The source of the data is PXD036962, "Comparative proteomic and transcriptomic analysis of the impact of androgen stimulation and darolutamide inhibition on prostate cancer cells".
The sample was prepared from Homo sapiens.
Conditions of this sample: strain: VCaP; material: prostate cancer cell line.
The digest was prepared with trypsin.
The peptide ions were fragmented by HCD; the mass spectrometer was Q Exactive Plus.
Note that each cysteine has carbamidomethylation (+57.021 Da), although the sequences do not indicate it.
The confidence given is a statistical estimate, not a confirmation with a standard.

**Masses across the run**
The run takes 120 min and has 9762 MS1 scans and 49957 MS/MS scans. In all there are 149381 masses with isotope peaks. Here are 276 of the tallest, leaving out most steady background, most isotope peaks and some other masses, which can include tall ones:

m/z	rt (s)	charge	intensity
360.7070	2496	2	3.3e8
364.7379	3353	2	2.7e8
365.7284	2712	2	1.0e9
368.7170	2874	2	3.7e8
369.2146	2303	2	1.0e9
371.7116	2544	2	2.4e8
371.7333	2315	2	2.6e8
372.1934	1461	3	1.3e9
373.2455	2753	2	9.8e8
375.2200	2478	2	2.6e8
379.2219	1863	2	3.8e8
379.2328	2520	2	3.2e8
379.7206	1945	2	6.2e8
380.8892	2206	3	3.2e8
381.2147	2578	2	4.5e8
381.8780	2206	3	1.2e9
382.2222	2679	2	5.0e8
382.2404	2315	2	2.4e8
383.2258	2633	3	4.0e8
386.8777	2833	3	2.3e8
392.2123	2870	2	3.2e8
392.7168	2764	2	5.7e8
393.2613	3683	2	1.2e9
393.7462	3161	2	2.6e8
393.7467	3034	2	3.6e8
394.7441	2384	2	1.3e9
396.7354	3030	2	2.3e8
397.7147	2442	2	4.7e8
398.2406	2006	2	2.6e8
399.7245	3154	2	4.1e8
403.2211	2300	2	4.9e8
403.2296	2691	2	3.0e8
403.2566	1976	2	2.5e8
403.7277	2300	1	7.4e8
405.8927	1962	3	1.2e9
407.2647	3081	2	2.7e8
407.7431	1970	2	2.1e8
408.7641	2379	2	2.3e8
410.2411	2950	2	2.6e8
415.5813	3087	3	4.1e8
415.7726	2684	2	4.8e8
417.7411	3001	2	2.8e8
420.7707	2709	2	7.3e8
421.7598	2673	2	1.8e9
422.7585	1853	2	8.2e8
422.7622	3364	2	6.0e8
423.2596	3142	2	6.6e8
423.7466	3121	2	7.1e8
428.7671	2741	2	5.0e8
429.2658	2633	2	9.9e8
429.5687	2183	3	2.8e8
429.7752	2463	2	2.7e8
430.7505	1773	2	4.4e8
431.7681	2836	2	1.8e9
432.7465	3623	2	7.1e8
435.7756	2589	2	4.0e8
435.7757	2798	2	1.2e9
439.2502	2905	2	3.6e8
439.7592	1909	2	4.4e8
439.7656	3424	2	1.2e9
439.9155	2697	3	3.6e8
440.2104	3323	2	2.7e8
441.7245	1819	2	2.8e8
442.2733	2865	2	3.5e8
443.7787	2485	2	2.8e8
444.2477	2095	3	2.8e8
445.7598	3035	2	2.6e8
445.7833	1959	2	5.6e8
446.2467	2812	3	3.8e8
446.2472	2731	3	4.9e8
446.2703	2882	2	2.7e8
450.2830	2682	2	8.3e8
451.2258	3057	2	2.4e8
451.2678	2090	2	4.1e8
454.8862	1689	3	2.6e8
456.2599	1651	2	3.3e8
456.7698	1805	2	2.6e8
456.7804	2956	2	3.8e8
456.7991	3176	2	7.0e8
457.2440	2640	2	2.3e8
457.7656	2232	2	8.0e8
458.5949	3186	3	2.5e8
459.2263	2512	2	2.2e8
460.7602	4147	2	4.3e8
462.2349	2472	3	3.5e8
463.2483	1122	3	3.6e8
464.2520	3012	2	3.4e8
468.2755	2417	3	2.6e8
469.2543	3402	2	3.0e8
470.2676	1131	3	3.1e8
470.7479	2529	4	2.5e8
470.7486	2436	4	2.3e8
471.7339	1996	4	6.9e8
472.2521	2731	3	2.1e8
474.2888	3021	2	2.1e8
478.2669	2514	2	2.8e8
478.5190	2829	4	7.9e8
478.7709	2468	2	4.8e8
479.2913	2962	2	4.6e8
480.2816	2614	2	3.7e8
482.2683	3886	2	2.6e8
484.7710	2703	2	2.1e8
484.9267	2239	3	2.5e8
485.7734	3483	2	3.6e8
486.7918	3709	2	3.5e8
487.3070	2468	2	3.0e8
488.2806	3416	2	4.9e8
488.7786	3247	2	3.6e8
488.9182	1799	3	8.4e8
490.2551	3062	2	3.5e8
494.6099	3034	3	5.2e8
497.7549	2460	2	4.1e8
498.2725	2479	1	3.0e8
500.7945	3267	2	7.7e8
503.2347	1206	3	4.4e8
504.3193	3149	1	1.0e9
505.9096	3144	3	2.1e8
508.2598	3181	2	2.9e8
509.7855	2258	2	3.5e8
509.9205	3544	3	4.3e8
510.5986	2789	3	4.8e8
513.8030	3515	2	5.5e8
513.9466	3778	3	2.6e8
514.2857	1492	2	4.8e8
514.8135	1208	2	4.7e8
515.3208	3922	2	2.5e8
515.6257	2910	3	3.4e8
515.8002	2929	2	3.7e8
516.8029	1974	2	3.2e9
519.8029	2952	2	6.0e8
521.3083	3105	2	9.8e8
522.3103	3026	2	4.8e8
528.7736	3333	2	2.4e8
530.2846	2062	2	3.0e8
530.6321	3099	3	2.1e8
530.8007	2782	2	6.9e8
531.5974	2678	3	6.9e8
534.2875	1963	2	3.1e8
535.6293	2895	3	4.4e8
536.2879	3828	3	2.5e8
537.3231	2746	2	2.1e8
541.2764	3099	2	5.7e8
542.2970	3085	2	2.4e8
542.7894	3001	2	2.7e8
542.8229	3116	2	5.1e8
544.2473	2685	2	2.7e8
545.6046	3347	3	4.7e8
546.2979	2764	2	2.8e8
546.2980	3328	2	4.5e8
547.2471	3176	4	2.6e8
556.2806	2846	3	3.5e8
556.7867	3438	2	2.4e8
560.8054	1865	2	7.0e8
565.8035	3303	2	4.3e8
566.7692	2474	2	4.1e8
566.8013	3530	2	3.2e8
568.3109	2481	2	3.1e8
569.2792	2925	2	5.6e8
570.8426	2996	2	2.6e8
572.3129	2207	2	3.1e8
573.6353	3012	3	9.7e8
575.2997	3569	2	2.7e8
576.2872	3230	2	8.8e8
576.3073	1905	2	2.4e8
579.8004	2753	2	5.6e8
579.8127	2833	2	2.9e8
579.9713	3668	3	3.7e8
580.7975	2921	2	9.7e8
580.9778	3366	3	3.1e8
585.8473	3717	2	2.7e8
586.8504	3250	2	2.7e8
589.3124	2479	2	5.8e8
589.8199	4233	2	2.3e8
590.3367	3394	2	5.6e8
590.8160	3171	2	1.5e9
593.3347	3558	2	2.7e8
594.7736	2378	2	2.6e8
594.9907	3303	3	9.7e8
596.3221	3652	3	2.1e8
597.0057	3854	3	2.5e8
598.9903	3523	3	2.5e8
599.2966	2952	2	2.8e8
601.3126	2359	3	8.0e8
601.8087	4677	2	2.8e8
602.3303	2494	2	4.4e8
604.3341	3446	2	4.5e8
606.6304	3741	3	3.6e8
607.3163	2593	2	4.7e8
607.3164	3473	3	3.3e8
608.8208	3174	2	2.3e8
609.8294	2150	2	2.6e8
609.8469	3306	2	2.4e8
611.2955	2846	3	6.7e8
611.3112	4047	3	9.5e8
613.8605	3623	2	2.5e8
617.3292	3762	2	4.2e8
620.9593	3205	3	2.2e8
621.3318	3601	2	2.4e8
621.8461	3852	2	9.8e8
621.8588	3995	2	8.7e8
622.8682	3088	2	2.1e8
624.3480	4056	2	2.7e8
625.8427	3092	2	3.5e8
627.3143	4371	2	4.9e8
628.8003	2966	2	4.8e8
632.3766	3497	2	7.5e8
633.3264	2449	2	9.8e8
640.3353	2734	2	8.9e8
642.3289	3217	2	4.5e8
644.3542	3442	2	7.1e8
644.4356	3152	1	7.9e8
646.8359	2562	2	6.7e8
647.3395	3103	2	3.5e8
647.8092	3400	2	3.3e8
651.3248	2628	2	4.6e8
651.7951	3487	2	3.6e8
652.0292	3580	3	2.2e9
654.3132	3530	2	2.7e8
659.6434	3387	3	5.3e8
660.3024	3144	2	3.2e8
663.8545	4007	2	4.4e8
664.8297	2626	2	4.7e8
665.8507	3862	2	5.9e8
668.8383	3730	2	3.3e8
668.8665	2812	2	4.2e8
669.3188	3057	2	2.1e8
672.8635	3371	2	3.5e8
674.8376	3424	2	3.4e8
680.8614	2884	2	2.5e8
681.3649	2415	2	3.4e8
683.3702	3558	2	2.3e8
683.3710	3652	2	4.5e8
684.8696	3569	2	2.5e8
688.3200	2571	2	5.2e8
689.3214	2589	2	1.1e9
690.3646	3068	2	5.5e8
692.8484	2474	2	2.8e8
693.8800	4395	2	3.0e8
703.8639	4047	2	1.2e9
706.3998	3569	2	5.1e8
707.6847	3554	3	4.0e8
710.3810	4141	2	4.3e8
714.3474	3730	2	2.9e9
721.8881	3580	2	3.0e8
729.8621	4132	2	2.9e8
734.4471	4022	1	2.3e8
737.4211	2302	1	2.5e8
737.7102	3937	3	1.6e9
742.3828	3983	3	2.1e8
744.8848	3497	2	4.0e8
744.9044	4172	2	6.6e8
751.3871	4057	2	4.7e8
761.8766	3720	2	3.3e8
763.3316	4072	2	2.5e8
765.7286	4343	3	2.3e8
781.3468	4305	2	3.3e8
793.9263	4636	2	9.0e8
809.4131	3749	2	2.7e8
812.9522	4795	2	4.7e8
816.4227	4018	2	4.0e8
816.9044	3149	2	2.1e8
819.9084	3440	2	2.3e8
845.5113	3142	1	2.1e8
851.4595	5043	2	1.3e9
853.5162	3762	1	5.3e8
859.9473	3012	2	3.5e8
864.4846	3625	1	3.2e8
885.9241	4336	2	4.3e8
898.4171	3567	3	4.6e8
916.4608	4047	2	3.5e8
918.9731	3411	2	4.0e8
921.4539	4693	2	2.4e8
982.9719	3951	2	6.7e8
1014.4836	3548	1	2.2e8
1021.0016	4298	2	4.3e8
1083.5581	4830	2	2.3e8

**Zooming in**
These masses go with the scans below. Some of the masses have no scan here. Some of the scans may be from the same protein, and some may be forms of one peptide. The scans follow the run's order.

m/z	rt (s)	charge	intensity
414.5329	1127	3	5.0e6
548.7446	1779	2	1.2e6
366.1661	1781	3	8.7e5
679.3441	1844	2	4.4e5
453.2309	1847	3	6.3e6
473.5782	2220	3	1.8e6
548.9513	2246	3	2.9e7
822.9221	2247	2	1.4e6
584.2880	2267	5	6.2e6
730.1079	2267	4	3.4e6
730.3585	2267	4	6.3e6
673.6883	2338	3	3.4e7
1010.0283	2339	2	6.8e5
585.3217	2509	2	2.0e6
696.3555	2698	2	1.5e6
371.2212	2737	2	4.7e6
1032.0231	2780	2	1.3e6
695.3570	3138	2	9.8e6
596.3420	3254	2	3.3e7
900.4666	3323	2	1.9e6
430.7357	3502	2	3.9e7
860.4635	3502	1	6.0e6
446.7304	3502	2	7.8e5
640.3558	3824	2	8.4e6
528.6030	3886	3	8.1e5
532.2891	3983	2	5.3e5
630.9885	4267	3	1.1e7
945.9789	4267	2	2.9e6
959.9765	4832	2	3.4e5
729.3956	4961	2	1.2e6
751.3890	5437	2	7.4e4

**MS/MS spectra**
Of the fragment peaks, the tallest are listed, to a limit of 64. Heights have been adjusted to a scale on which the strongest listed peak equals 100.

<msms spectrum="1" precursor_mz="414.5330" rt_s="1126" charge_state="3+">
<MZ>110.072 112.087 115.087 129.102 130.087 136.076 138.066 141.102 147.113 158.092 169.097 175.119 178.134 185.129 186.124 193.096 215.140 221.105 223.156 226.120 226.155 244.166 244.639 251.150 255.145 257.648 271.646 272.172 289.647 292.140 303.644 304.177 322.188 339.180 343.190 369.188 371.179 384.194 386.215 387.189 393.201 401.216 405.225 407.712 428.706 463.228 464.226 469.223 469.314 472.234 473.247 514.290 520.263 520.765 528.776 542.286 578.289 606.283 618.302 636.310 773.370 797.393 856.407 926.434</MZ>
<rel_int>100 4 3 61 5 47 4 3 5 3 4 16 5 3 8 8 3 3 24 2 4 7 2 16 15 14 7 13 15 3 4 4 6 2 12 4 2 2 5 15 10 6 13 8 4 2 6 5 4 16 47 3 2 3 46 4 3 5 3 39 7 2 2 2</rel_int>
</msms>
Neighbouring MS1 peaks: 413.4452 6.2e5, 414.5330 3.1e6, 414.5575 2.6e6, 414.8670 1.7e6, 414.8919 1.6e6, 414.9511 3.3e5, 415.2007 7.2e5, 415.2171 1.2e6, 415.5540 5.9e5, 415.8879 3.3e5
Best hit: HIAM[+15.9949]HYSNPR (confident, 99%)
From: RNA-binding protein 5 (RBM5, P52756)
Ions assigned:
110.072,immonium H
112.087,immonium R-17
136.076,immonium Y
158.092,y_1-17
175.119,y_1
185.129,int. IA
223.156,a_2
251.150,b_2
255.145,y_2-17
272.172,y_2
303.644,b_5(2+)
304.177,b_3-18
322.188,b_3
369.188,y_3-17
386.215,y_3
387.189,y_6(2+)
393.201,p-64(3+)
405.225,b_4-64
469.223,b_4
473.247,y_4
542.286,b_5-64
578.289,a_5
606.283,b_5
618.302,y_5-18
636.310,y_5
773.370,y_6
856.407,y_7-64

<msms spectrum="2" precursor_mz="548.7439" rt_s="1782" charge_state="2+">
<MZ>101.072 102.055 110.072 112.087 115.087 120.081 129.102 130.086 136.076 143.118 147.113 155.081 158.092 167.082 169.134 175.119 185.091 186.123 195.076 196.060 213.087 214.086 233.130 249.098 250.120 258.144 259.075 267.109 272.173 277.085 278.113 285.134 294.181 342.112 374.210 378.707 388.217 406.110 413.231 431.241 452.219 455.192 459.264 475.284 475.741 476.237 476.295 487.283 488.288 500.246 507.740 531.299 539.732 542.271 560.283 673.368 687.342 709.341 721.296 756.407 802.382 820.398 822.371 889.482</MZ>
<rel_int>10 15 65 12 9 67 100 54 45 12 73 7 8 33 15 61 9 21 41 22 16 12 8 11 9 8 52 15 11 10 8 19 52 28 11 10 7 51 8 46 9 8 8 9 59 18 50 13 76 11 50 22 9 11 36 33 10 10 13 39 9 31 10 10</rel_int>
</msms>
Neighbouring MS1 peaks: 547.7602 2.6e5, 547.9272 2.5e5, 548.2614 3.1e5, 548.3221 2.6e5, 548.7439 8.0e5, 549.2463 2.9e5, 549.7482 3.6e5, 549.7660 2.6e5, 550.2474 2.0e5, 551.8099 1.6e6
Best hit: EM[+15.9949]M[+15.9949]LEHFK (confident, 99%)
From: DnaJ homolog subfamily C member 13 (DNAJC13, O75165)
Ions assigned:
102.055,a_1
110.072,immonium H
120.081,immonium F
129.102,y_1-18
130.086,y_1-17
147.113,y_1
213.087,b_2-64
259.075,b_2-18
277.085,b_2
294.181,y_2
406.110,b_3-18
413.231,y_3-18
431.241,y_3
542.271,y_4-18
560.283,y_4
673.368,y_5
756.407,y_6-64
820.398,y_6

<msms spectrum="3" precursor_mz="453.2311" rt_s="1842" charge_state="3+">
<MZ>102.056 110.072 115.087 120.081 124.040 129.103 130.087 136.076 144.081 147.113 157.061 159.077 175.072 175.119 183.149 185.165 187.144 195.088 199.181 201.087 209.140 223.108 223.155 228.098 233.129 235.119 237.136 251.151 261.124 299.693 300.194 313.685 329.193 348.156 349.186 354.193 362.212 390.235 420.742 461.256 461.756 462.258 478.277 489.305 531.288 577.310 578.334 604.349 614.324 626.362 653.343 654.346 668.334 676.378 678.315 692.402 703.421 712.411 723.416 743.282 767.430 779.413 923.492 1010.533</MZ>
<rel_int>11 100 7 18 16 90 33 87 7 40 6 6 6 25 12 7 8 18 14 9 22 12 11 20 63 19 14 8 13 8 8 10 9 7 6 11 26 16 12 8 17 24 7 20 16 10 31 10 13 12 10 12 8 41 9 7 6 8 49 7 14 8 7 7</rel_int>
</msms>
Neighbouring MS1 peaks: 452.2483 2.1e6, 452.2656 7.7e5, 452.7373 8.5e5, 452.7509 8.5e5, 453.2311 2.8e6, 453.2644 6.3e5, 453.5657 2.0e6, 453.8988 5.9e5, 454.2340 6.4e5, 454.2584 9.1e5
Best hit: PYSSAEPHVSGVK (confident, 99%)
From: Transcription intermediary factor 1-beta (TRIM28, Q13263)
Ions assigned:
102.056,immonium E
110.072,immonium H
129.103,y_1-18
130.087,y_1-17
136.076,immonium Y
147.113,y_1
157.061,int. SS-18
159.077,int. SA
175.072,int. SS
201.087,int. AE
209.140,int. HV-28
233.129,a_2
235.119,int. PH
237.136,int. HV
261.124,b_2
313.685,y_6(2+)
348.156,b_3
362.212,y_7(2+)
390.235,y_4
489.305,y_5
577.310,int. PHVSGV
626.362,y_6
723.416,y_7
923.492,y_9
1010.533,y_10

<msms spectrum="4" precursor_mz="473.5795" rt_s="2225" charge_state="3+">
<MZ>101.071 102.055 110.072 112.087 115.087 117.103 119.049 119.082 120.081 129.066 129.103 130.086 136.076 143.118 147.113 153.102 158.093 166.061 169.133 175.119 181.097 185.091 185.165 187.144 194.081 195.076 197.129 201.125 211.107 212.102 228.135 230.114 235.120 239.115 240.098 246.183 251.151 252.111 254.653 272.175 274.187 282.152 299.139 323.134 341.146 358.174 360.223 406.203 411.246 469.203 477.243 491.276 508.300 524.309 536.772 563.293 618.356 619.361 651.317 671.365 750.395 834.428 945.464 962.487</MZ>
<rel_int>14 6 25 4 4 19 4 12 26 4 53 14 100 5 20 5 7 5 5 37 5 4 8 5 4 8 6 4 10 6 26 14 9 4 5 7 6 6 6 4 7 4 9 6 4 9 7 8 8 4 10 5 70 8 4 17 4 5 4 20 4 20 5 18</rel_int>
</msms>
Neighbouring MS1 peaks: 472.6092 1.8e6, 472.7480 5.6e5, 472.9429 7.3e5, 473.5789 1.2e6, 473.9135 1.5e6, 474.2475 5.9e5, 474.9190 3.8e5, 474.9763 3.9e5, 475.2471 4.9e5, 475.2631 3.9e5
Best hit: VQTQQYYPHVR (confident, 99%)
From: a variant or close relative of Protein transport protein Sec31A (SEC31A, O94979)
Ions assigned:
101.071,immonium Q
110.072,immonium H
112.087,immonium R-17
136.076,immonium Y
158.093,y_1-17
175.119,y_1
211.107,b_2-17
212.102,int. QT-18
228.135,b_2
230.114,int. QT
235.120,int. PH
254.653,y_4(2+)
274.187,y_2
358.174,int. QTQ
411.246,y_3
491.276,y_4-17
508.300,y_4
671.365,y_5
834.428,y_6
945.464,y_7-17
962.487,y_7

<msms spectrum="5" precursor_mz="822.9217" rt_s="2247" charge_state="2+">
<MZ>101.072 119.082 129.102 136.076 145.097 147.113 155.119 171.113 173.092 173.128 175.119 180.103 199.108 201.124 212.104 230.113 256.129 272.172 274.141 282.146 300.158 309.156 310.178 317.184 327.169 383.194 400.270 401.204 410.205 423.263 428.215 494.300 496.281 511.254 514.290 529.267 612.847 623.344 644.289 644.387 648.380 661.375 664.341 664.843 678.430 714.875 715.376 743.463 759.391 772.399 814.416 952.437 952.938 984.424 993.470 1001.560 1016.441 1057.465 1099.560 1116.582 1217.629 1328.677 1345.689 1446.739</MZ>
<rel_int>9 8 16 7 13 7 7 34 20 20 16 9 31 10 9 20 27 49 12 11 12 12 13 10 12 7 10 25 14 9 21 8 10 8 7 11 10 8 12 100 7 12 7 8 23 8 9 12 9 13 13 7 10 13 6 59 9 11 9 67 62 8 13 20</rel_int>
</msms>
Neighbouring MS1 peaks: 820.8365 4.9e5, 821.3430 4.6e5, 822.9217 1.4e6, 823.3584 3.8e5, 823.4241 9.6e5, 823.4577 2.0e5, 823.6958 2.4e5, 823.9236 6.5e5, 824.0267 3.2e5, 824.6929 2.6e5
Best hit: TPTQTN[+0.9840]GSNVPFKPR (confident, 99%)
From: General transcription factor II-I (GTF2I, P78347)
Ions assigned:
101.072,immonium Q
171.113,a_2
175.119,y_1
199.108,b_2
212.104,int. TQ-18
230.113,int. TQ
272.172,y_2
282.146,b_3-18
300.158,b_3
309.156,int. PTQ-18
327.169,int. PTQ
400.270,y_3
410.205,b_4-18
428.215,b_4
511.254,b_5-18
529.267,b_5
644.289,b_6
644.387,y_5
664.341,y_12-18(2+)
664.843,y_12-17(2+)
714.875,y_13-18(2+)
715.376,y_13-18(2+) M+1
743.463,y_6
772.399,y_14(2+)
814.416,p-17(2+)
984.424,b_10-17
1001.560,y_9
1099.560,y_10-17
1116.582,y_10
1217.629,y_11
1328.677,y_12-17
1345.689,y_12
1446.739,y_13

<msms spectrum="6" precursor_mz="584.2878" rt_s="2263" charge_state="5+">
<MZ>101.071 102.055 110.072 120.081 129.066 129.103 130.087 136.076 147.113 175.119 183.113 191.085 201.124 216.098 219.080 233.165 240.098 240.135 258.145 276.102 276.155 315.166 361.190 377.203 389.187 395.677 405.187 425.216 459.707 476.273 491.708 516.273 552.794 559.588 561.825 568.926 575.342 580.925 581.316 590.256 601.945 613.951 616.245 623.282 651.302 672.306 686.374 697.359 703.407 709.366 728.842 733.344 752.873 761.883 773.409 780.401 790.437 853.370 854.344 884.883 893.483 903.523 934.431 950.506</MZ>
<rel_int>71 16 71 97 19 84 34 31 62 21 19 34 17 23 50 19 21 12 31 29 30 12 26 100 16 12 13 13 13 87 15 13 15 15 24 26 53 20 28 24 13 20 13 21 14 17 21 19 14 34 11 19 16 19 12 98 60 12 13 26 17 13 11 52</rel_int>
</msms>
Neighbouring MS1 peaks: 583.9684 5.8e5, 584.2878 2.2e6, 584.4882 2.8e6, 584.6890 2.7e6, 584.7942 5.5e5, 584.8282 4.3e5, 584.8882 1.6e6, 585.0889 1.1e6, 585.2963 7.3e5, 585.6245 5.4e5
Best hit: M[+15.9949]PSHQGAEQQQQQHHVFISQVVTEK (confident, 99%)
From: Protein transport protein Sec31A (SEC31A, O94979)
Ions assigned:
101.071,immonium Q
102.055,immonium E
110.072,immonium H
120.081,immonium F
129.066,int. GA
129.103,y_1-18
130.087,y_1-17
147.113,y_1
183.113,int. IS-18
201.124,int. IS
216.098,int. SQ
258.145,y_2-18
276.155,y_2
315.166,int. SQV
377.203,y_3
405.187,b_4-64
476.273,y_4
491.708,b_9(2+)
575.342,y_5
590.256,b_15(3+)
623.282,b_16(3+)
672.306,b_17(3+)
686.374,y_6-17
703.407,y_6
773.409,y_7-17
790.437,y_7
854.344,b_8
884.883,b_15(2+)
903.523,y_8
934.431,b_16(2+)

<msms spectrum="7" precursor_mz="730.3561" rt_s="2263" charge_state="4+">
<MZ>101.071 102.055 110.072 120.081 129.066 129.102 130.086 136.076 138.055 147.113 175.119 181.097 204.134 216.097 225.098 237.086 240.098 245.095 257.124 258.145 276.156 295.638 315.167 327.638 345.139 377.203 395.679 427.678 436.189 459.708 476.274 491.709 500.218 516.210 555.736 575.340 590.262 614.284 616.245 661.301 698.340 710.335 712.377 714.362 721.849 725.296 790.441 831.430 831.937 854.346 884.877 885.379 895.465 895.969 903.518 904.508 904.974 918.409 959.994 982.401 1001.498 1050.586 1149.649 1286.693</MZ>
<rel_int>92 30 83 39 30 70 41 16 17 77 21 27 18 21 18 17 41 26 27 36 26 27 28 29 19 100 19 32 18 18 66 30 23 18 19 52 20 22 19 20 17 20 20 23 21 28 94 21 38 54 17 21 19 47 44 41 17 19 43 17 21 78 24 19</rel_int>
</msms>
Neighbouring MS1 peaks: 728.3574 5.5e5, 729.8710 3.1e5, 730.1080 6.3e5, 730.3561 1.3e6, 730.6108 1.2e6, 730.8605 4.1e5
Best hit: M[+15.9949]PSHQGAEQQQQQHHVFISQVVTEK at M+1 (doubtful, 30%); else M[+15.9949]PSHQGAEQQQQ[+0.9840]QHHVFISQVVTEK (doubtful, 20%); else M[+15.9949]PSHQGAEQQQQQ[+0.9840]HHVFISQVVTEK (doubtful, 20%); else M[+15.9949]PSHQGAEQQQ[+0.9840]QQHHVFISQVVTEK (doubtful, 20%)
From: Protein transport protein Sec31A (SEC31A, O94979)
Ions assigned for the first candidate:
101.071,immonium Q
102.055,immonium E
110.072,immonium H
120.081,immonium F
129.066,int. GA
129.102,y_1-18
130.086,y_1-17
147.113,y_1
181.097,b_2-64
216.097,int. SQ
225.098,int. SH
245.095,b_2
257.124,int. QQ
258.145,y_2-18
276.156,y_2
315.167,int. SQV
327.638,b_6(2+)
377.203,y_3
427.678,b_8(2+)
476.274,y_4
491.709,b_9(2+)
555.736,b_10(2+)
575.340,y_5
590.262,b_15(3+)
661.301,b_7-64
712.377,y_12(2+)
725.296,b_7
790.441,y_7
831.430,y_14-18(2+)
831.937,y_14-17(2+)
854.346,b_8
884.877,b_15(2+)
885.379,b_15(2+) M+1
895.465,y_15-18(2+)
895.969,y_15-17(2+)
903.518,y_8
918.409,b_9-64
959.994,y_16-17(2+)
982.401,b_9
1050.586,y_9
1149.649,y_10
1286.693,y_11

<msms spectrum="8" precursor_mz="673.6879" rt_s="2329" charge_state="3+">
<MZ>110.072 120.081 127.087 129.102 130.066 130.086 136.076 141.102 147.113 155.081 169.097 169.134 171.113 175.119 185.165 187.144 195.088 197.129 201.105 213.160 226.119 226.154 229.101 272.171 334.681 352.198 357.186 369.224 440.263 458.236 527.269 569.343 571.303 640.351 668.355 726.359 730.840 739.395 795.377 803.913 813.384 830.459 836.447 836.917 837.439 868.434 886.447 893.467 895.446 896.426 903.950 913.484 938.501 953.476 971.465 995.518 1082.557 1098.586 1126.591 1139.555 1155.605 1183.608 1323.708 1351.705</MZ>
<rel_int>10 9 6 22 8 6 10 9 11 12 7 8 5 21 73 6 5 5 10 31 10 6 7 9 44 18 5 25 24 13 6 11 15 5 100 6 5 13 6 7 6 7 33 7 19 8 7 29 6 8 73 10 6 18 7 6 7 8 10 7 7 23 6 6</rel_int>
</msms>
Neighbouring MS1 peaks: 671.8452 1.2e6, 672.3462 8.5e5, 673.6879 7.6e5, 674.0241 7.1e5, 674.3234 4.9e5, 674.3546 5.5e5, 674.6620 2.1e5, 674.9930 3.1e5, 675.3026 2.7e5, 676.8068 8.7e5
Best hit: IVAERPGTNSTGPAPMAPPR (confident, 99%)
From: Transcription intermediary factor 1-beta (TRIM28, Q13263)
Ions assigned:
127.087,int. PG-28
141.102,int. PA-28
155.081,int. PG
169.097,int. PA
171.113,int. VA
175.119,y_1
185.165,a_2
201.105,int. PM-28
213.160,b_2
226.119,int. GPA
229.101,int. PM
272.171,y_2
334.681,y_6(2+)
352.198,y_3-17
357.186,int. AER
369.224,y_3
440.263,y_4
569.343,b_5
571.303,y_5
668.355,y_6
739.395,y_7
803.913,y_16(2+)
836.447,y_8
868.434,y_17(2+)
893.467,y_9
895.446,y_18-17(2+)
903.950,y_18(2+)
938.501,b_9
953.476,y_19(2+)
1098.586,a_11
1126.591,b_11
1183.608,b_12
1323.708,a_14
1351.705,b_14

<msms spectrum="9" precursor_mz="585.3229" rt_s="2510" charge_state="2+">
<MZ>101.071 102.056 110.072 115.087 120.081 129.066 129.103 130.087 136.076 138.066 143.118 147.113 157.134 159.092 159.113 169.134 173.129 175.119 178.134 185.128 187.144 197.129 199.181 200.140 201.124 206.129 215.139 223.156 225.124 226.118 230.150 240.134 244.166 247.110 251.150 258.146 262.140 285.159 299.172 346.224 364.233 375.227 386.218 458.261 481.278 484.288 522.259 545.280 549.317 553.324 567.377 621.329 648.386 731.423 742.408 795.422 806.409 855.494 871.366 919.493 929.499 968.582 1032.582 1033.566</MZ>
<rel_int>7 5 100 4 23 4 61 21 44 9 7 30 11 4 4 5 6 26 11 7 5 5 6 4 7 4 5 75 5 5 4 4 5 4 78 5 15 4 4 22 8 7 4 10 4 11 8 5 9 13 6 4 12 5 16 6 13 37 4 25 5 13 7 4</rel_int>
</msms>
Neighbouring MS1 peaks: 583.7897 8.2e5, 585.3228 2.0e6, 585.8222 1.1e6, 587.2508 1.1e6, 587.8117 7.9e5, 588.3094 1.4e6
Best hit: HLIGQVM[+15.9949]IDK (confident, 99%)
From: tRNA (guanine(37)-N(1))-methyltransferase (TRMT5, Q32P41)
Ions assigned:
101.071,immonium Q
110.072,immonium H
129.103,y_1-18
130.087,y_1-17
147.113,y_1
223.156,a_2
247.110,int. VM[+15.9949]
251.150,b_2
262.140,y_2
285.159,int. GQV
299.172,int. IGQ
346.224,b_3-18
364.233,b_3
375.227,y_3
458.261,y_4-64
522.259,y_4
549.317,b_5
553.324,p-64(2+)
621.329,y_5
648.386,b_6
731.423,b_7-64
742.408,y_7-64
795.422,b_7
806.409,y_7
855.494,y_8-64
919.493,y_8
968.582,y_9-64
1032.582,y_9

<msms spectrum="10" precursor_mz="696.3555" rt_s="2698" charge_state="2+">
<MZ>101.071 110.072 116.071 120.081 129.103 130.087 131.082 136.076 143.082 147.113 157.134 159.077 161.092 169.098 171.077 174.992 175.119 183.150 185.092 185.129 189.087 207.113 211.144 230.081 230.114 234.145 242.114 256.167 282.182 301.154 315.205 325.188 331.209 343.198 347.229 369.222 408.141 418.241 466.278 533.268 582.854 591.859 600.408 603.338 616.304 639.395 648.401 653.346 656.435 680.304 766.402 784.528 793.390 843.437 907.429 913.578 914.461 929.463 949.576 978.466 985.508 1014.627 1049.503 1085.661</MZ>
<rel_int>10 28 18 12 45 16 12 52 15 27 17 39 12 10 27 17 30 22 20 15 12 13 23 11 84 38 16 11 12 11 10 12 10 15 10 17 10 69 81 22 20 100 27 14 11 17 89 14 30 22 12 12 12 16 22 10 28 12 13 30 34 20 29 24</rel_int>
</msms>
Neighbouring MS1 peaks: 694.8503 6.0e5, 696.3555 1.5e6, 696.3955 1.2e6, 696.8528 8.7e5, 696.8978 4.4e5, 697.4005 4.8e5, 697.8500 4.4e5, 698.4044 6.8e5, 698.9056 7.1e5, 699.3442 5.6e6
Best hit: SAALAANLM[+15.9949]N[+0.9840]SGVR (confident, 99%)
From: 15-hydroxyprostaglandin dehydrogenase [NAD(+)] (HPGD, P15428)
Ions assigned:
131.082,a_2
159.077,b_2
175.119,y_1
230.114,b_3
256.167,int. AAL
315.205,a_4
325.188,b_4-18
331.209,y_3
343.198,b_4
418.241,y_4
533.268,y_5
616.304,y_6-64
680.304,y_6
793.390,y_7
843.437,y_8-64
907.429,y_8
978.466,y_9
985.508,y_10-64
1049.503,y_10

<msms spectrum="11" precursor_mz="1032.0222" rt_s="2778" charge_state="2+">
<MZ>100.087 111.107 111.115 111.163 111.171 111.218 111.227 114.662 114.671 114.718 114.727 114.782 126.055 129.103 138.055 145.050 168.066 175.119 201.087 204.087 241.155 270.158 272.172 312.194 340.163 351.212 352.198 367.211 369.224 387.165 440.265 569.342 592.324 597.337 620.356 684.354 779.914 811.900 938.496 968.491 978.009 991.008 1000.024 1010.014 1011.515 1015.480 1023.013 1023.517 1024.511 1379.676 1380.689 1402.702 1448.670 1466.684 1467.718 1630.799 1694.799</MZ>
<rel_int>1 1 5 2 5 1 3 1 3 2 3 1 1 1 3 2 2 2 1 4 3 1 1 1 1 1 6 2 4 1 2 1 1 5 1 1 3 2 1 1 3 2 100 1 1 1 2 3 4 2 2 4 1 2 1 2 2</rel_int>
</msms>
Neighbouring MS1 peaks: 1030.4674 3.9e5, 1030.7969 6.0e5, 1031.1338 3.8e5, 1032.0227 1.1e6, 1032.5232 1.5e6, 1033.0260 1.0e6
Best hit: [+27.9949]-IVAERPGTNSTGPAPM[+15.9949]APPR (doubtful, 35%)
From: Transcription intermediary factor 1-beta (TRIM28, Q13263), if the peptide is right
Ions assigned:
175.119,y_1
241.155,b_2
272.172,y_2
312.194,b_3
351.212,y_3-18
352.198,y_3-17
369.224,y_3
440.265,y_4
569.342,a_5
597.337,b_5
620.356,y_6-64
684.354,y_6
779.914,y_16-64(2+)
811.900,y_16(2+)
1000.024,p-64(2+)
1023.013,p-18(2+)
1023.517,p-17(2+)
1379.676,b_14
1380.689,b_14 M+1
1402.702,y_15-64
1448.670,y_15-18
1466.684,y_15
1694.799,b_17

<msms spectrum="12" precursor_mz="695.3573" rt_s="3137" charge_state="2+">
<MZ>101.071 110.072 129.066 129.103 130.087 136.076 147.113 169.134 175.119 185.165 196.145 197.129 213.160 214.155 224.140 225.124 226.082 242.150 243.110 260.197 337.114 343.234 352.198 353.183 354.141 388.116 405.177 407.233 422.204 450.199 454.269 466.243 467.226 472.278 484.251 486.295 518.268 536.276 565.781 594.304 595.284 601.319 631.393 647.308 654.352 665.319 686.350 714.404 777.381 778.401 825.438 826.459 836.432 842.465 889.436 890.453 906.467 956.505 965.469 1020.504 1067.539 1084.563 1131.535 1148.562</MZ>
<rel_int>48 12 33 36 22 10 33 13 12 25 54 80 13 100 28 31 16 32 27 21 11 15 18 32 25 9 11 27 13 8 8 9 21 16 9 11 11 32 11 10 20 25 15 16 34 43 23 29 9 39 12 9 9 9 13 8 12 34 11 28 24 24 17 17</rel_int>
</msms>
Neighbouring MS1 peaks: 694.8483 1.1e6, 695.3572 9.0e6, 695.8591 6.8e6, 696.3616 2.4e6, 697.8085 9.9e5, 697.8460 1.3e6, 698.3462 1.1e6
Best hit: QIQNQLEEM[+15.9949]LK (confident, 99%)
From: BAR/IMD domain-containing adapter protein 2 (BAIAP2, Q9UQB8)
Ions assigned:
101.071,a_1
129.103,y_1-18
130.087,y_1-17
147.113,y_1
214.155,a_2
224.140,b_2-18
225.124,b_2-17
242.150,b_2
243.110,int. QN
260.197,y_2
343.234,y_3-64
352.198,b_3-18
353.183,b_3-17
407.233,y_3
466.243,b_4-18
467.226,b_4-17
472.278,y_4-64
484.251,b_4
518.268,y_4-18
536.276,y_4
565.781,y_9-18(2+)
594.304,b_5-18
595.284,b_5-17
601.319,y_5-64
647.308,y_5-18
665.319,y_5
686.350,p-18(2+)
714.404,y_6-64
778.401,y_6
836.432,b_7-18
842.465,y_7-64
889.436,y_7-17
906.467,y_7
956.505,y_8-64
965.469,b_8-18
1020.504,y_8
1084.563,y_9-64
1131.535,y_9-17
1148.562,y_9

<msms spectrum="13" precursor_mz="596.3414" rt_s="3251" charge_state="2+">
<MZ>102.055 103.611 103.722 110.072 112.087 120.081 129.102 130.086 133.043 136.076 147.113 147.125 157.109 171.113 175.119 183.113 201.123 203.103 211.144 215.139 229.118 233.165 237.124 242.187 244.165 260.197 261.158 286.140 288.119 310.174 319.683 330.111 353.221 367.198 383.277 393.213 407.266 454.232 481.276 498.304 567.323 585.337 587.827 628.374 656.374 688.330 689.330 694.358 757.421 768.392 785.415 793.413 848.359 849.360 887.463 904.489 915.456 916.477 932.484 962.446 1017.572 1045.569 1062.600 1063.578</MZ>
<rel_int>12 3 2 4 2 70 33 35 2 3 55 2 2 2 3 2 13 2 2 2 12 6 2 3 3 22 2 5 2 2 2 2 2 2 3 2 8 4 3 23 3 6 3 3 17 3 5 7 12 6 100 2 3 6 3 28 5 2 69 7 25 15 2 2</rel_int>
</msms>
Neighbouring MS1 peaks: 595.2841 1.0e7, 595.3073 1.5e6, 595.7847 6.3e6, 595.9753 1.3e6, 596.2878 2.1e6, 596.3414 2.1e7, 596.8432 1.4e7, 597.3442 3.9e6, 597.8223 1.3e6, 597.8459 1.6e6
Best hit: RILDSAEFIK (confident, 99%)
From: General transcription factor II-I (GTF2I, P78347)
Ions assigned:
102.055,immonium E
112.087,immonium R-17
120.081,immonium F
129.102,y_1-18
130.086,y_1-17
147.113,y_1
233.165,int. FI-28
242.187,y_2-18
260.197,y_2
261.158,int. FI
288.119,int. SAE
319.683,b_6-18(2+)
383.277,b_3
393.213,b_7(2+)
407.266,y_3
481.276,b_4-17
498.304,b_4
567.323,b_5-18
585.337,b_5
587.827,p-17(2+)
656.374,b_6
757.421,a_7
768.392,b_7-17
785.415,b_7
904.489,a_8
915.456,b_8-17
932.484,b_8
1017.572,y_9-18
1045.569,b_9
Probable second peptide in the scan: VELCSFSGYK [z=2] - b_2 229.118, y_2 310.174, y_3 367.198, y_4 454.232, y_6 688.330, y_7 848.359

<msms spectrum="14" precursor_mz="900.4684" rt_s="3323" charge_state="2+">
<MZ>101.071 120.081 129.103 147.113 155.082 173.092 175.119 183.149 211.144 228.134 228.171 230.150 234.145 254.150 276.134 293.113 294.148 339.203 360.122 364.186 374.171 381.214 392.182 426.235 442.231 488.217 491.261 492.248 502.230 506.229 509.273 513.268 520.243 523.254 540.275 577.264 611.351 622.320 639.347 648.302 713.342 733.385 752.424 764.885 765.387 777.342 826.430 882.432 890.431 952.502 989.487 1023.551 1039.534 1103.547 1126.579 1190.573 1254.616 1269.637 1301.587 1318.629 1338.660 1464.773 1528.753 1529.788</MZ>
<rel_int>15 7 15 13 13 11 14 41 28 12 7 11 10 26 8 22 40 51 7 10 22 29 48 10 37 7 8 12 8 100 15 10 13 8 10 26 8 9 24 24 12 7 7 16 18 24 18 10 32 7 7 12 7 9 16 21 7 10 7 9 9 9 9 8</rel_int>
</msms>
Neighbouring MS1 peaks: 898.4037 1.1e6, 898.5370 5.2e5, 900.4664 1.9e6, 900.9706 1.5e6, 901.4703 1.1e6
Best hit: ATVPLQSNVIEAAPDM[+15.9949]K (confident, 99%)
From: DnaJ homolog subfamily C member 13 (DNAJC13, O75165)
Ions assigned:
101.071,immonium Q
129.103,y_1-18
147.113,y_1
155.082,b_2-18
173.092,b_2
230.150,y_2-64
254.150,b_3-18
294.148,y_2
339.203,int. PLQ
360.122,int. PDM[+15.9949]
426.235,int. PLQS
442.231,y_4-64
488.217,y_4-18
506.229,y_4
513.268,y_5-64
540.275,int. PLQSN
577.264,y_5
639.347,int. PLQSNV
648.302,y_6
713.342,y_7-64
764.885,y_14(2+)
765.387,y_14(2+) M+1
777.342,y_7
826.430,y_8-64
890.431,y_8
989.487,y_9
1039.534,y_10-64
1103.547,y_10
1126.579,y_11-64
1190.573,y_11
1301.587,y_12-17
1318.629,y_12
1464.773,y_14-64
1528.753,y_14

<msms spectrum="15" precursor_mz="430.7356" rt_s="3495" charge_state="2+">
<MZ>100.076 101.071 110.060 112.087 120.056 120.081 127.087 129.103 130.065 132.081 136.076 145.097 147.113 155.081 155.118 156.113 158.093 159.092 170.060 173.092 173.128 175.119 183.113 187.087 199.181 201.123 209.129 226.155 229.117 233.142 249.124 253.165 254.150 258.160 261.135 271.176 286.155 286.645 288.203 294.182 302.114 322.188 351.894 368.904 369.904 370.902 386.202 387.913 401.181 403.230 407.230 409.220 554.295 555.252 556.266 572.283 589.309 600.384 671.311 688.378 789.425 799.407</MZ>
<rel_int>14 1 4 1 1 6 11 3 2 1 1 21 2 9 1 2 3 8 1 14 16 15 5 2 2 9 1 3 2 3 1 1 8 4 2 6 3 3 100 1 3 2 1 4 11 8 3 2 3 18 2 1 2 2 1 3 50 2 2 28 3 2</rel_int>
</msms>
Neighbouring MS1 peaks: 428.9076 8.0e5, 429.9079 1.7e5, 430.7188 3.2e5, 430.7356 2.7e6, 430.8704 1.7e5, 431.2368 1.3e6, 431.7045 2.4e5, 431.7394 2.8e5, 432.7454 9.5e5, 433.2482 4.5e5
Best hit: ATVWDLR (confident, 99%)
From: Protein transport protein Sec31A (SEC31A, O94979)
Ions assigned:
112.087,immonium R-17
145.097,a_2
155.081,b_2-18
158.093,y_1-17
159.092,immonium W
173.092,b_2
173.128,int. TV-28
175.119,y_1
183.113,int. TV-18
201.123,int. TV
229.117,int. DL
254.150,b_3-18
271.176,y_2-17
286.155,y_4-18(2+)
286.645,y_4-17(2+)
288.203,y_2
302.114,int. WD
386.202,y_3-17
401.181,int. VWD
403.230,y_3
555.252,b_5-18
572.283,y_4-17
589.309,y_4
688.378,y_5
789.425,y_6

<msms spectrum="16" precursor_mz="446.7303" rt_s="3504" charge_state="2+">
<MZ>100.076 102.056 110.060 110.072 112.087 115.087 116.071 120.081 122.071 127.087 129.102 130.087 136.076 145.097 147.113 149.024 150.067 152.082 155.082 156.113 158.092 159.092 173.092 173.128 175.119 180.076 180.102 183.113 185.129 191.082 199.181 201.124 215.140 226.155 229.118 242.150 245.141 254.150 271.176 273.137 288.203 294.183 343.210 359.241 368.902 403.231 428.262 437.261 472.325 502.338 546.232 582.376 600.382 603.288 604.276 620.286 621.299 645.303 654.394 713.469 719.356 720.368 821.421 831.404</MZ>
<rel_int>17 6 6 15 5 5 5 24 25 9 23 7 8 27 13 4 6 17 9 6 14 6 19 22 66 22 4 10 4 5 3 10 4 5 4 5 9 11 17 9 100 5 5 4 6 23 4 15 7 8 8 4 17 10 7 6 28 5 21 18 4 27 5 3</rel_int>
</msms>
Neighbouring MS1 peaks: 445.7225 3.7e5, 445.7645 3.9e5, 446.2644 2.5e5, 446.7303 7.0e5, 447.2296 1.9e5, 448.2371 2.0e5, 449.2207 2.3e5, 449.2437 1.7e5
Relative to scan 15, the neutral mass is about 31.99 Da heavier. The peaks in common include that scan's b_2, y_1, y_2 and y_3. Moved by the same mass: scan 15's y_4 to 621.299, y_5 to 720.368, y_6 to 821.421.
Best hit: ATVW[+31.9898]DLR (fairly confident, 90%)
From: Protein transport protein Sec31A (SEC31A, O94979)
Ions assigned:
112.087,immonium R-17
145.097,a_2
155.082,b_2-18
158.092,y_1-17
159.092,immonium W
173.092,b_2
173.128,int. TV-28
175.119,y_1
183.113,int. TV-18
201.124,int. TV
229.118,int. DL
254.150,b_3-18
271.176,y_2-17
288.203,y_2
403.231,y_3
603.288,y_4-18
604.276,y_4-17
621.299,y_4
720.368,y_5
821.421,y_6

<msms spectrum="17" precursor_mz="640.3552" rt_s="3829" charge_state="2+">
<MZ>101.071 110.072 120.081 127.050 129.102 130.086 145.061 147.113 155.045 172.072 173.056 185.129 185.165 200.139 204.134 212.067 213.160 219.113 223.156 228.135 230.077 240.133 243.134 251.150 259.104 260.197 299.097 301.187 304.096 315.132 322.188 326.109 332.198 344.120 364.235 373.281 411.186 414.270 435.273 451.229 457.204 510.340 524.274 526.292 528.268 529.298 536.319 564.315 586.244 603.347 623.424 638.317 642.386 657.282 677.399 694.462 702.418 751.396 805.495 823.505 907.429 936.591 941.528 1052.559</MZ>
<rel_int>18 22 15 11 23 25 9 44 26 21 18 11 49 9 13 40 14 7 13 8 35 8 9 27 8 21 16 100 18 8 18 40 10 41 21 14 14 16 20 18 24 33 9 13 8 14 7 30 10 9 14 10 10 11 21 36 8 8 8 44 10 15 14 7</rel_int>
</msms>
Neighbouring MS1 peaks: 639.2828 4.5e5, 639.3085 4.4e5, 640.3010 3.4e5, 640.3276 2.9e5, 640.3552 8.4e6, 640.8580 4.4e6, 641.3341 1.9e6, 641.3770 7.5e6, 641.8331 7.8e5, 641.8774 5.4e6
Best hit: [+27.9949]-GSGNLEAIHIIK (fairly confident, 85%)
From: T-complex protein 1 subunit beta (CCT2, P78371)
Ions assigned:
110.072,immonium H
129.102,y_1-18
130.086,y_1-17
145.061,a_2
147.113,y_1
155.045,b_2-18
172.072,int. GN
173.056,b_2
185.129,int. AI
200.139,int. NL-28
212.067,b_3-18
223.156,int. IH-28
228.135,int. NL
230.077,b_3
243.134,int. LE
251.150,int. IH
259.104,int. SGN
260.197,y_2
322.188,int. AIH
326.109,b_4-18
344.120,b_4
364.235,int. IHI
373.281,y_3
435.273,int. AIHI
451.229,int. EAIH
457.204,b_5
510.340,y_4
586.244,b_6
623.424,y_5
657.282,b_7
694.462,y_6
805.495,y_7-18
823.505,y_7
907.429,b_9
936.591,y_8

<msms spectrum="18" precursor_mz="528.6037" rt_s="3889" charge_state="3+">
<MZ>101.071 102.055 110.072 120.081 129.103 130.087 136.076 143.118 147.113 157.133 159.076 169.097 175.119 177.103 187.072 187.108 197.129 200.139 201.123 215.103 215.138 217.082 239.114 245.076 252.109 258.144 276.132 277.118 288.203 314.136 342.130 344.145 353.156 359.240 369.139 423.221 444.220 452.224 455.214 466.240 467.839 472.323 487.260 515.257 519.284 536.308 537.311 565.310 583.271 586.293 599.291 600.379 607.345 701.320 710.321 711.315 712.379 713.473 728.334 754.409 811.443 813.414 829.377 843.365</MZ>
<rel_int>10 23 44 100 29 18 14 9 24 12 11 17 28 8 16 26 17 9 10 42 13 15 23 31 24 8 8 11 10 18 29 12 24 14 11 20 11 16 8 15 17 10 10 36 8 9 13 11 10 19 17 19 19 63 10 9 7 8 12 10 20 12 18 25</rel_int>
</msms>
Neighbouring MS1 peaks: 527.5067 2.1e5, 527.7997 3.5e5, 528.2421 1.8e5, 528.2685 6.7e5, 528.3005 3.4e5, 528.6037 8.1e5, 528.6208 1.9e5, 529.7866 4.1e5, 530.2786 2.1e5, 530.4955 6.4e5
Best hit: RESAAADAGFALFEK at M+1 (confident, 99%)
From: RNA-binding protein 5 (RBM5, P52756)
Ions assigned:
102.055,immonium E
120.081,immonium F
129.103,y_1-18
130.087,y_1-17
147.113,y_1
258.144,y_2-18
276.132,int. AGF
423.221,y_3
444.220,b_4
487.260,a_5
515.257,b_5
519.284,y_4-17
536.308,y_4
537.311,y_4 M+1
586.293,b_6
607.345,y_5
701.320,b_7
754.409,y_6
811.443,y_7
829.377,b_9

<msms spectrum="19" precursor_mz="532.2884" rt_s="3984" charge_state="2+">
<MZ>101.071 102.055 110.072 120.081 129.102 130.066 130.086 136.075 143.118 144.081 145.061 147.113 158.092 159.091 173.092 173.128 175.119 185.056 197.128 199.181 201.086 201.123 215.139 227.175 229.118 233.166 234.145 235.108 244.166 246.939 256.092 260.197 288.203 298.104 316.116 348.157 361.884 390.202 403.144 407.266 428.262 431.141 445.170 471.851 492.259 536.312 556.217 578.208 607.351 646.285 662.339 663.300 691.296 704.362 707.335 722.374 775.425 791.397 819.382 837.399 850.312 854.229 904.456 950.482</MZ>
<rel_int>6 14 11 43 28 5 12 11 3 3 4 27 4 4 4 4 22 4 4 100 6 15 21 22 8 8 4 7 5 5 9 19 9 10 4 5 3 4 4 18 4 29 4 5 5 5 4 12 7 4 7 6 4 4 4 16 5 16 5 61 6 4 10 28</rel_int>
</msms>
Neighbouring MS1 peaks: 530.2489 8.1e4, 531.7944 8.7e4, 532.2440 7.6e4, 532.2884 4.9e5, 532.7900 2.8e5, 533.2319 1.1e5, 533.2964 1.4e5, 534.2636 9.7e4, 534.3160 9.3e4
Against scan 13, the neutral mass is about 128.11 Da lighter. The peaks in common include scan 13's y_1, y_2 and y_3.
Best hit: ILDS[+27.9949]AEFIK (fairly confident, 90%)
From: General transcription factor II-I (GTF2I, P78347)
Ions assigned:
102.055,immonium E
120.081,immonium F
129.102,y_1-18
130.086,y_1-17
147.113,y_1
173.092,int. AE-28
199.181,a_2
201.086,int. AE
201.123,int. LD-28
227.175,b_2
229.118,int. LD
260.197,y_2
298.104,int. S[+27.9949]AE-18
316.116,int. S[+27.9949]AE
348.157,int. AEF
390.202,int. EFI
407.266,y_3
431.141,int. DS[+27.9949]AE
536.312,y_4
607.351,y_5
704.362,y_6-18
722.374,y_6
819.382,y_7-18
837.399,y_7
950.482,y_8

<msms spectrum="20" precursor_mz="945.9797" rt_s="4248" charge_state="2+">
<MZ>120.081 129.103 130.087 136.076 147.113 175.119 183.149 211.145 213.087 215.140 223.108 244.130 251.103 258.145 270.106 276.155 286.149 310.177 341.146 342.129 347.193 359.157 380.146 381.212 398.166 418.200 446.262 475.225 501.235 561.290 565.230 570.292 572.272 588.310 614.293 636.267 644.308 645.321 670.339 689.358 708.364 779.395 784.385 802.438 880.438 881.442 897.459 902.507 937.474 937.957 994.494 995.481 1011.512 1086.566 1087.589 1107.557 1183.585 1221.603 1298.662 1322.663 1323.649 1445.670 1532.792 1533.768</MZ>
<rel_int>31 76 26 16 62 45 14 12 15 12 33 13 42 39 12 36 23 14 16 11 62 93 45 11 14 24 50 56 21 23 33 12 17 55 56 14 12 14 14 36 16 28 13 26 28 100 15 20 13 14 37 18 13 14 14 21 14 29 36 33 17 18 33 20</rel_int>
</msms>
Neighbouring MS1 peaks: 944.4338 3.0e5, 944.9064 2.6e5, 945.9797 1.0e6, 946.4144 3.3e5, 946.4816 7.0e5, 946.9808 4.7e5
Best hit: KDDPLTNLNTAFDVAEK (confident, 99%)
From: Alpha-actinin-1 (ACTN1, P12814)
Ions assigned:
120.081,immonium F
129.103,y_1-18
130.087,y_1-17
147.113,y_1
183.149,int. PL-28
211.145,int. PL
213.087,int. DP
215.140,int. LT
244.130,b_2
258.145,y_2-18
276.155,y_2
341.146,b_3-18
342.129,b_3-17
347.193,y_3
359.157,b_3
446.262,y_4
561.290,y_5
670.339,b_6
708.364,y_6
779.395,y_7
784.385,b_7
880.438,y_8
897.459,b_8
937.474,p-17(2+)
994.494,y_9
1011.512,b_9
1107.557,y_10
1183.585,b_11
1221.603,y_11
1322.663,y_12
1532.792,y_14

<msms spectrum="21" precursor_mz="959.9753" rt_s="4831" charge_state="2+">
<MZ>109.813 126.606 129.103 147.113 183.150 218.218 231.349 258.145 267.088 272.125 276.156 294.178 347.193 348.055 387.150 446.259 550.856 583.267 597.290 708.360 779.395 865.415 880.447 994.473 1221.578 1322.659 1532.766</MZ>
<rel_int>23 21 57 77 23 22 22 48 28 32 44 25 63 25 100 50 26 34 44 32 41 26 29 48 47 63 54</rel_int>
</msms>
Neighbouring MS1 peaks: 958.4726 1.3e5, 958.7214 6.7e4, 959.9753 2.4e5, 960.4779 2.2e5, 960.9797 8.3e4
Compared with scan 20, the neutral mass is about 27.99 Da heavier. Recurring here: scan 20's y_2, y_3, y_4, y_6, y_7, y_8, y_9 and y_12. Moved by the same mass: that scan's b_2 to 272.125, b_3 to 387.150.
Best hit: [+27.9949]-KDDPLTNLNTAFDVAEK (fairly confident, 85%)
From: Alpha-actinin-1 (ACTN1, P12814)
Ions assigned:
129.103,a_1
147.113,y_1
258.145,y_2-18
272.125,b_2
276.156,y_2
347.193,y_3
387.150,b_3
446.259,y_4
597.290,b_5
708.360,y_6
779.395,y_7
880.447,y_8
994.473,y_9
1322.659,y_12

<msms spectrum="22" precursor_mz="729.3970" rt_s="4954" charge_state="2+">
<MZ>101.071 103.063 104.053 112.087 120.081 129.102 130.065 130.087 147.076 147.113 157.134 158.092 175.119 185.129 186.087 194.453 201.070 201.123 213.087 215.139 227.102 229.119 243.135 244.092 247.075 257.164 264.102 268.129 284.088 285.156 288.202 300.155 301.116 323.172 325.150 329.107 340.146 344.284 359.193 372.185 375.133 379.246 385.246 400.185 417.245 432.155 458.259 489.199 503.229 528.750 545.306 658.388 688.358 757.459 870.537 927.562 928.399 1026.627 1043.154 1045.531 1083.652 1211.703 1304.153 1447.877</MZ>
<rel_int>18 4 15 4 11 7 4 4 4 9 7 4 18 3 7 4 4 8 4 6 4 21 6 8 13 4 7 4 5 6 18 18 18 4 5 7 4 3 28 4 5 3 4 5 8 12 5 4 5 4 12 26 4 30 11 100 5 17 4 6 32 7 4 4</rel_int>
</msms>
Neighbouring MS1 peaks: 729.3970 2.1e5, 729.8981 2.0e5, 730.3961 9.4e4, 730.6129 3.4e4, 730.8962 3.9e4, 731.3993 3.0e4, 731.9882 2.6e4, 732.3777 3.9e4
Best hit: MDQGVGLVLQELR (confident, 99%)
From: N-sulphoglucosamine sulphohydrolase (SGSH, P51688)
Ions assigned:
101.071,immonium Q
104.053,immonium M
112.087,immonium R-17
158.092,y_1-17
175.119,y_1
186.087,int. QG
215.139,int. EL-28
243.135,int. EL
244.092,int. DQ
247.075,b_2
285.156,int. QGV
288.202,y_2
301.116,int. DQG
375.133,b_3
400.185,int. DQGV
417.245,y_3
432.155,b_4
545.306,y_4
658.388,y_5
757.459,y_6
870.537,y_7
927.562,y_8
1026.627,y_9
1083.652,y_10
1211.703,y_11

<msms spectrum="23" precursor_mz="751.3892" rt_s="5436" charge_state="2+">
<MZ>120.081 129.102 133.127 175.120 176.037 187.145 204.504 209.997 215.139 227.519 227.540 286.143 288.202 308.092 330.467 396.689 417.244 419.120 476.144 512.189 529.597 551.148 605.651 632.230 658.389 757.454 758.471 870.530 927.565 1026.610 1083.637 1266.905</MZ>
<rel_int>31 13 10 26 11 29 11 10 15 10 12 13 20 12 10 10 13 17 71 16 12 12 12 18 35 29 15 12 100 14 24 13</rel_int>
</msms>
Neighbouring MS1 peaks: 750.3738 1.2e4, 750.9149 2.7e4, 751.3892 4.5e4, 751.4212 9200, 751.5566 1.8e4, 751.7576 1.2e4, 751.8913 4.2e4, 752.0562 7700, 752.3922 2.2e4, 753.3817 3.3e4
Compared with scan 22, the neutral mass is about 43.98 Da heavier. Recurring here: scan 22's y_2, y_3, y_5, y_6, y_7, y_8, y_9 and y_10. Moved by the same mass: scan 22's b_3 to 419.120, b_4 to 476.144.
Best hit: [+27.9949]-M[+15.9949]DQGVGLVLQELR (fairly confident, 90%)
From: N-sulphoglucosamine sulphohydrolase (SGSH, P51688)
Ions assigned:
175.120,y_1
176.037,b_1
288.202,y_2
417.244,y_3
419.120,b_3
476.144,b_4
632.230,b_6
658.389,y_5
757.454,y_6
870.530,y_7
927.565,y_8
1026.610,y_9
1083.637,y_10

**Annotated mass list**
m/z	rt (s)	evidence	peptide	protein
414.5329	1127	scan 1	HIAM[+15.9949]HYSNPR	RBM5
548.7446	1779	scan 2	EM[+15.9949]M[+15.9949]LEHFK	DNAJC13
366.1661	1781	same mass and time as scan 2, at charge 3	EM[+15.9949]M[+15.9949]LEHFK	DNAJC13
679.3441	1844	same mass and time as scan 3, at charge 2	PYSSAEPHVSGVK	TRIM28
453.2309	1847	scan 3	PYSSAEPHVSGVK	TRIM28
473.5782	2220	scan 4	VQTQQYYPHVR	a variant or close relative of SEC31A
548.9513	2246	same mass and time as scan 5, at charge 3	TPTQTN[+0.9840]GSNVPFKPR	GTF2I
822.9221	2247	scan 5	TPTQTN[+0.9840]GSNVPFKPR	GTF2I
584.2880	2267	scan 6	M[+15.9949]PSHQGAEQQQQQHHVFISQVVTEK	SEC31A
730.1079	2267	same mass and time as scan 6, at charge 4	M[+15.9949]PSHQGAEQQQQQHHVFISQVVTEK	SEC31A
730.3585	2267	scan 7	M[+15.9949]PSHQGAEQQQQQHHVFISQVVTEK at M+1 (modification uncertain)	SEC31A
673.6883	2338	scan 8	IVAERPGTNSTGPAPMAPPR	TRIM28
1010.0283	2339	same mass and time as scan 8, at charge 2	IVAERPGTNSTGPAPMAPPR	TRIM28
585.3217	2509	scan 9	HLIGQVM[+15.9949]IDK	TRMT5
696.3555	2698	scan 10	SAALAANLM[+15.9949]N[+0.9840]SGVR	HPGD
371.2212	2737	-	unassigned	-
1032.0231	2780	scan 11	[+27.9949]-IVAERPGTNSTGPAPM[+15.9949]APPR (only a guess)	TRIM28, if the peptide is right
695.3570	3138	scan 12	QIQNQLEEM[+15.9949]LK	BAIAP2
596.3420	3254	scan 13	RILDSAEFIK	GTF2I
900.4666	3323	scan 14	ATVPLQSNVIEAAPDM[+15.9949]K	DNAJC13
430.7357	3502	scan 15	ATVWDLR	SEC31A
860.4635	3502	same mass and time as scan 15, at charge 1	ATVWDLR	SEC31A
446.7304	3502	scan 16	ATVW[+31.9898]DLR	SEC31A
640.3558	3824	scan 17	[+27.9949]-GSGNLEAIHIIK	CCT2
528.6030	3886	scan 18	RESAAADAGFALFEK at M+1	RBM5
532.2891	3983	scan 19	ILDS[+27.9949]AEFIK	GTF2I
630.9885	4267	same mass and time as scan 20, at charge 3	KDDPLTNLNTAFDVAEK	ACTN1
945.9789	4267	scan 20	KDDPLTNLNTAFDVAEK	ACTN1
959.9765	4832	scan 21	[+27.9949]-KDDPLTNLNTAFDVAEK	ACTN1
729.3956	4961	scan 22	MDQGVGLVLQELR	SGSH
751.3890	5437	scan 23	[+27.9949]-M[+15.9949]DQGVGLVLQELR	SGSH

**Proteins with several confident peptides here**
- Scans 1 and 18: 2 peptides of RNA-binding protein 5 (RBM5, P52756). These scans cover residues 170-179 and 574-588 of its 815 residues.
- Scans 2 and 14: 2 peptides of DnaJ homolog subfamily C member 13 (DNAJC13, O75165). These scans cover residues 953-969 and 1944-1951 of its 2243 residues.
- Scans 3 and 8: 2 peptides of Transcription intermediary factor 1-beta (TRIM28, Q13263). These scans cover residues 408-427 and 457-469 of its 835 residues. Scan 11 may belong here too.
- Scans 4, 6, 7, 15 and 16: 3 peptides of Protein transport protein Sec31A (SEC31A, O94979) or of its close relatives.
- Scans 5, 13 and 19: 3 peptides of General transcription factor II-I (GTF2I, P78347). These scans cover residues 703-717 and 928-937 of its 998 residues.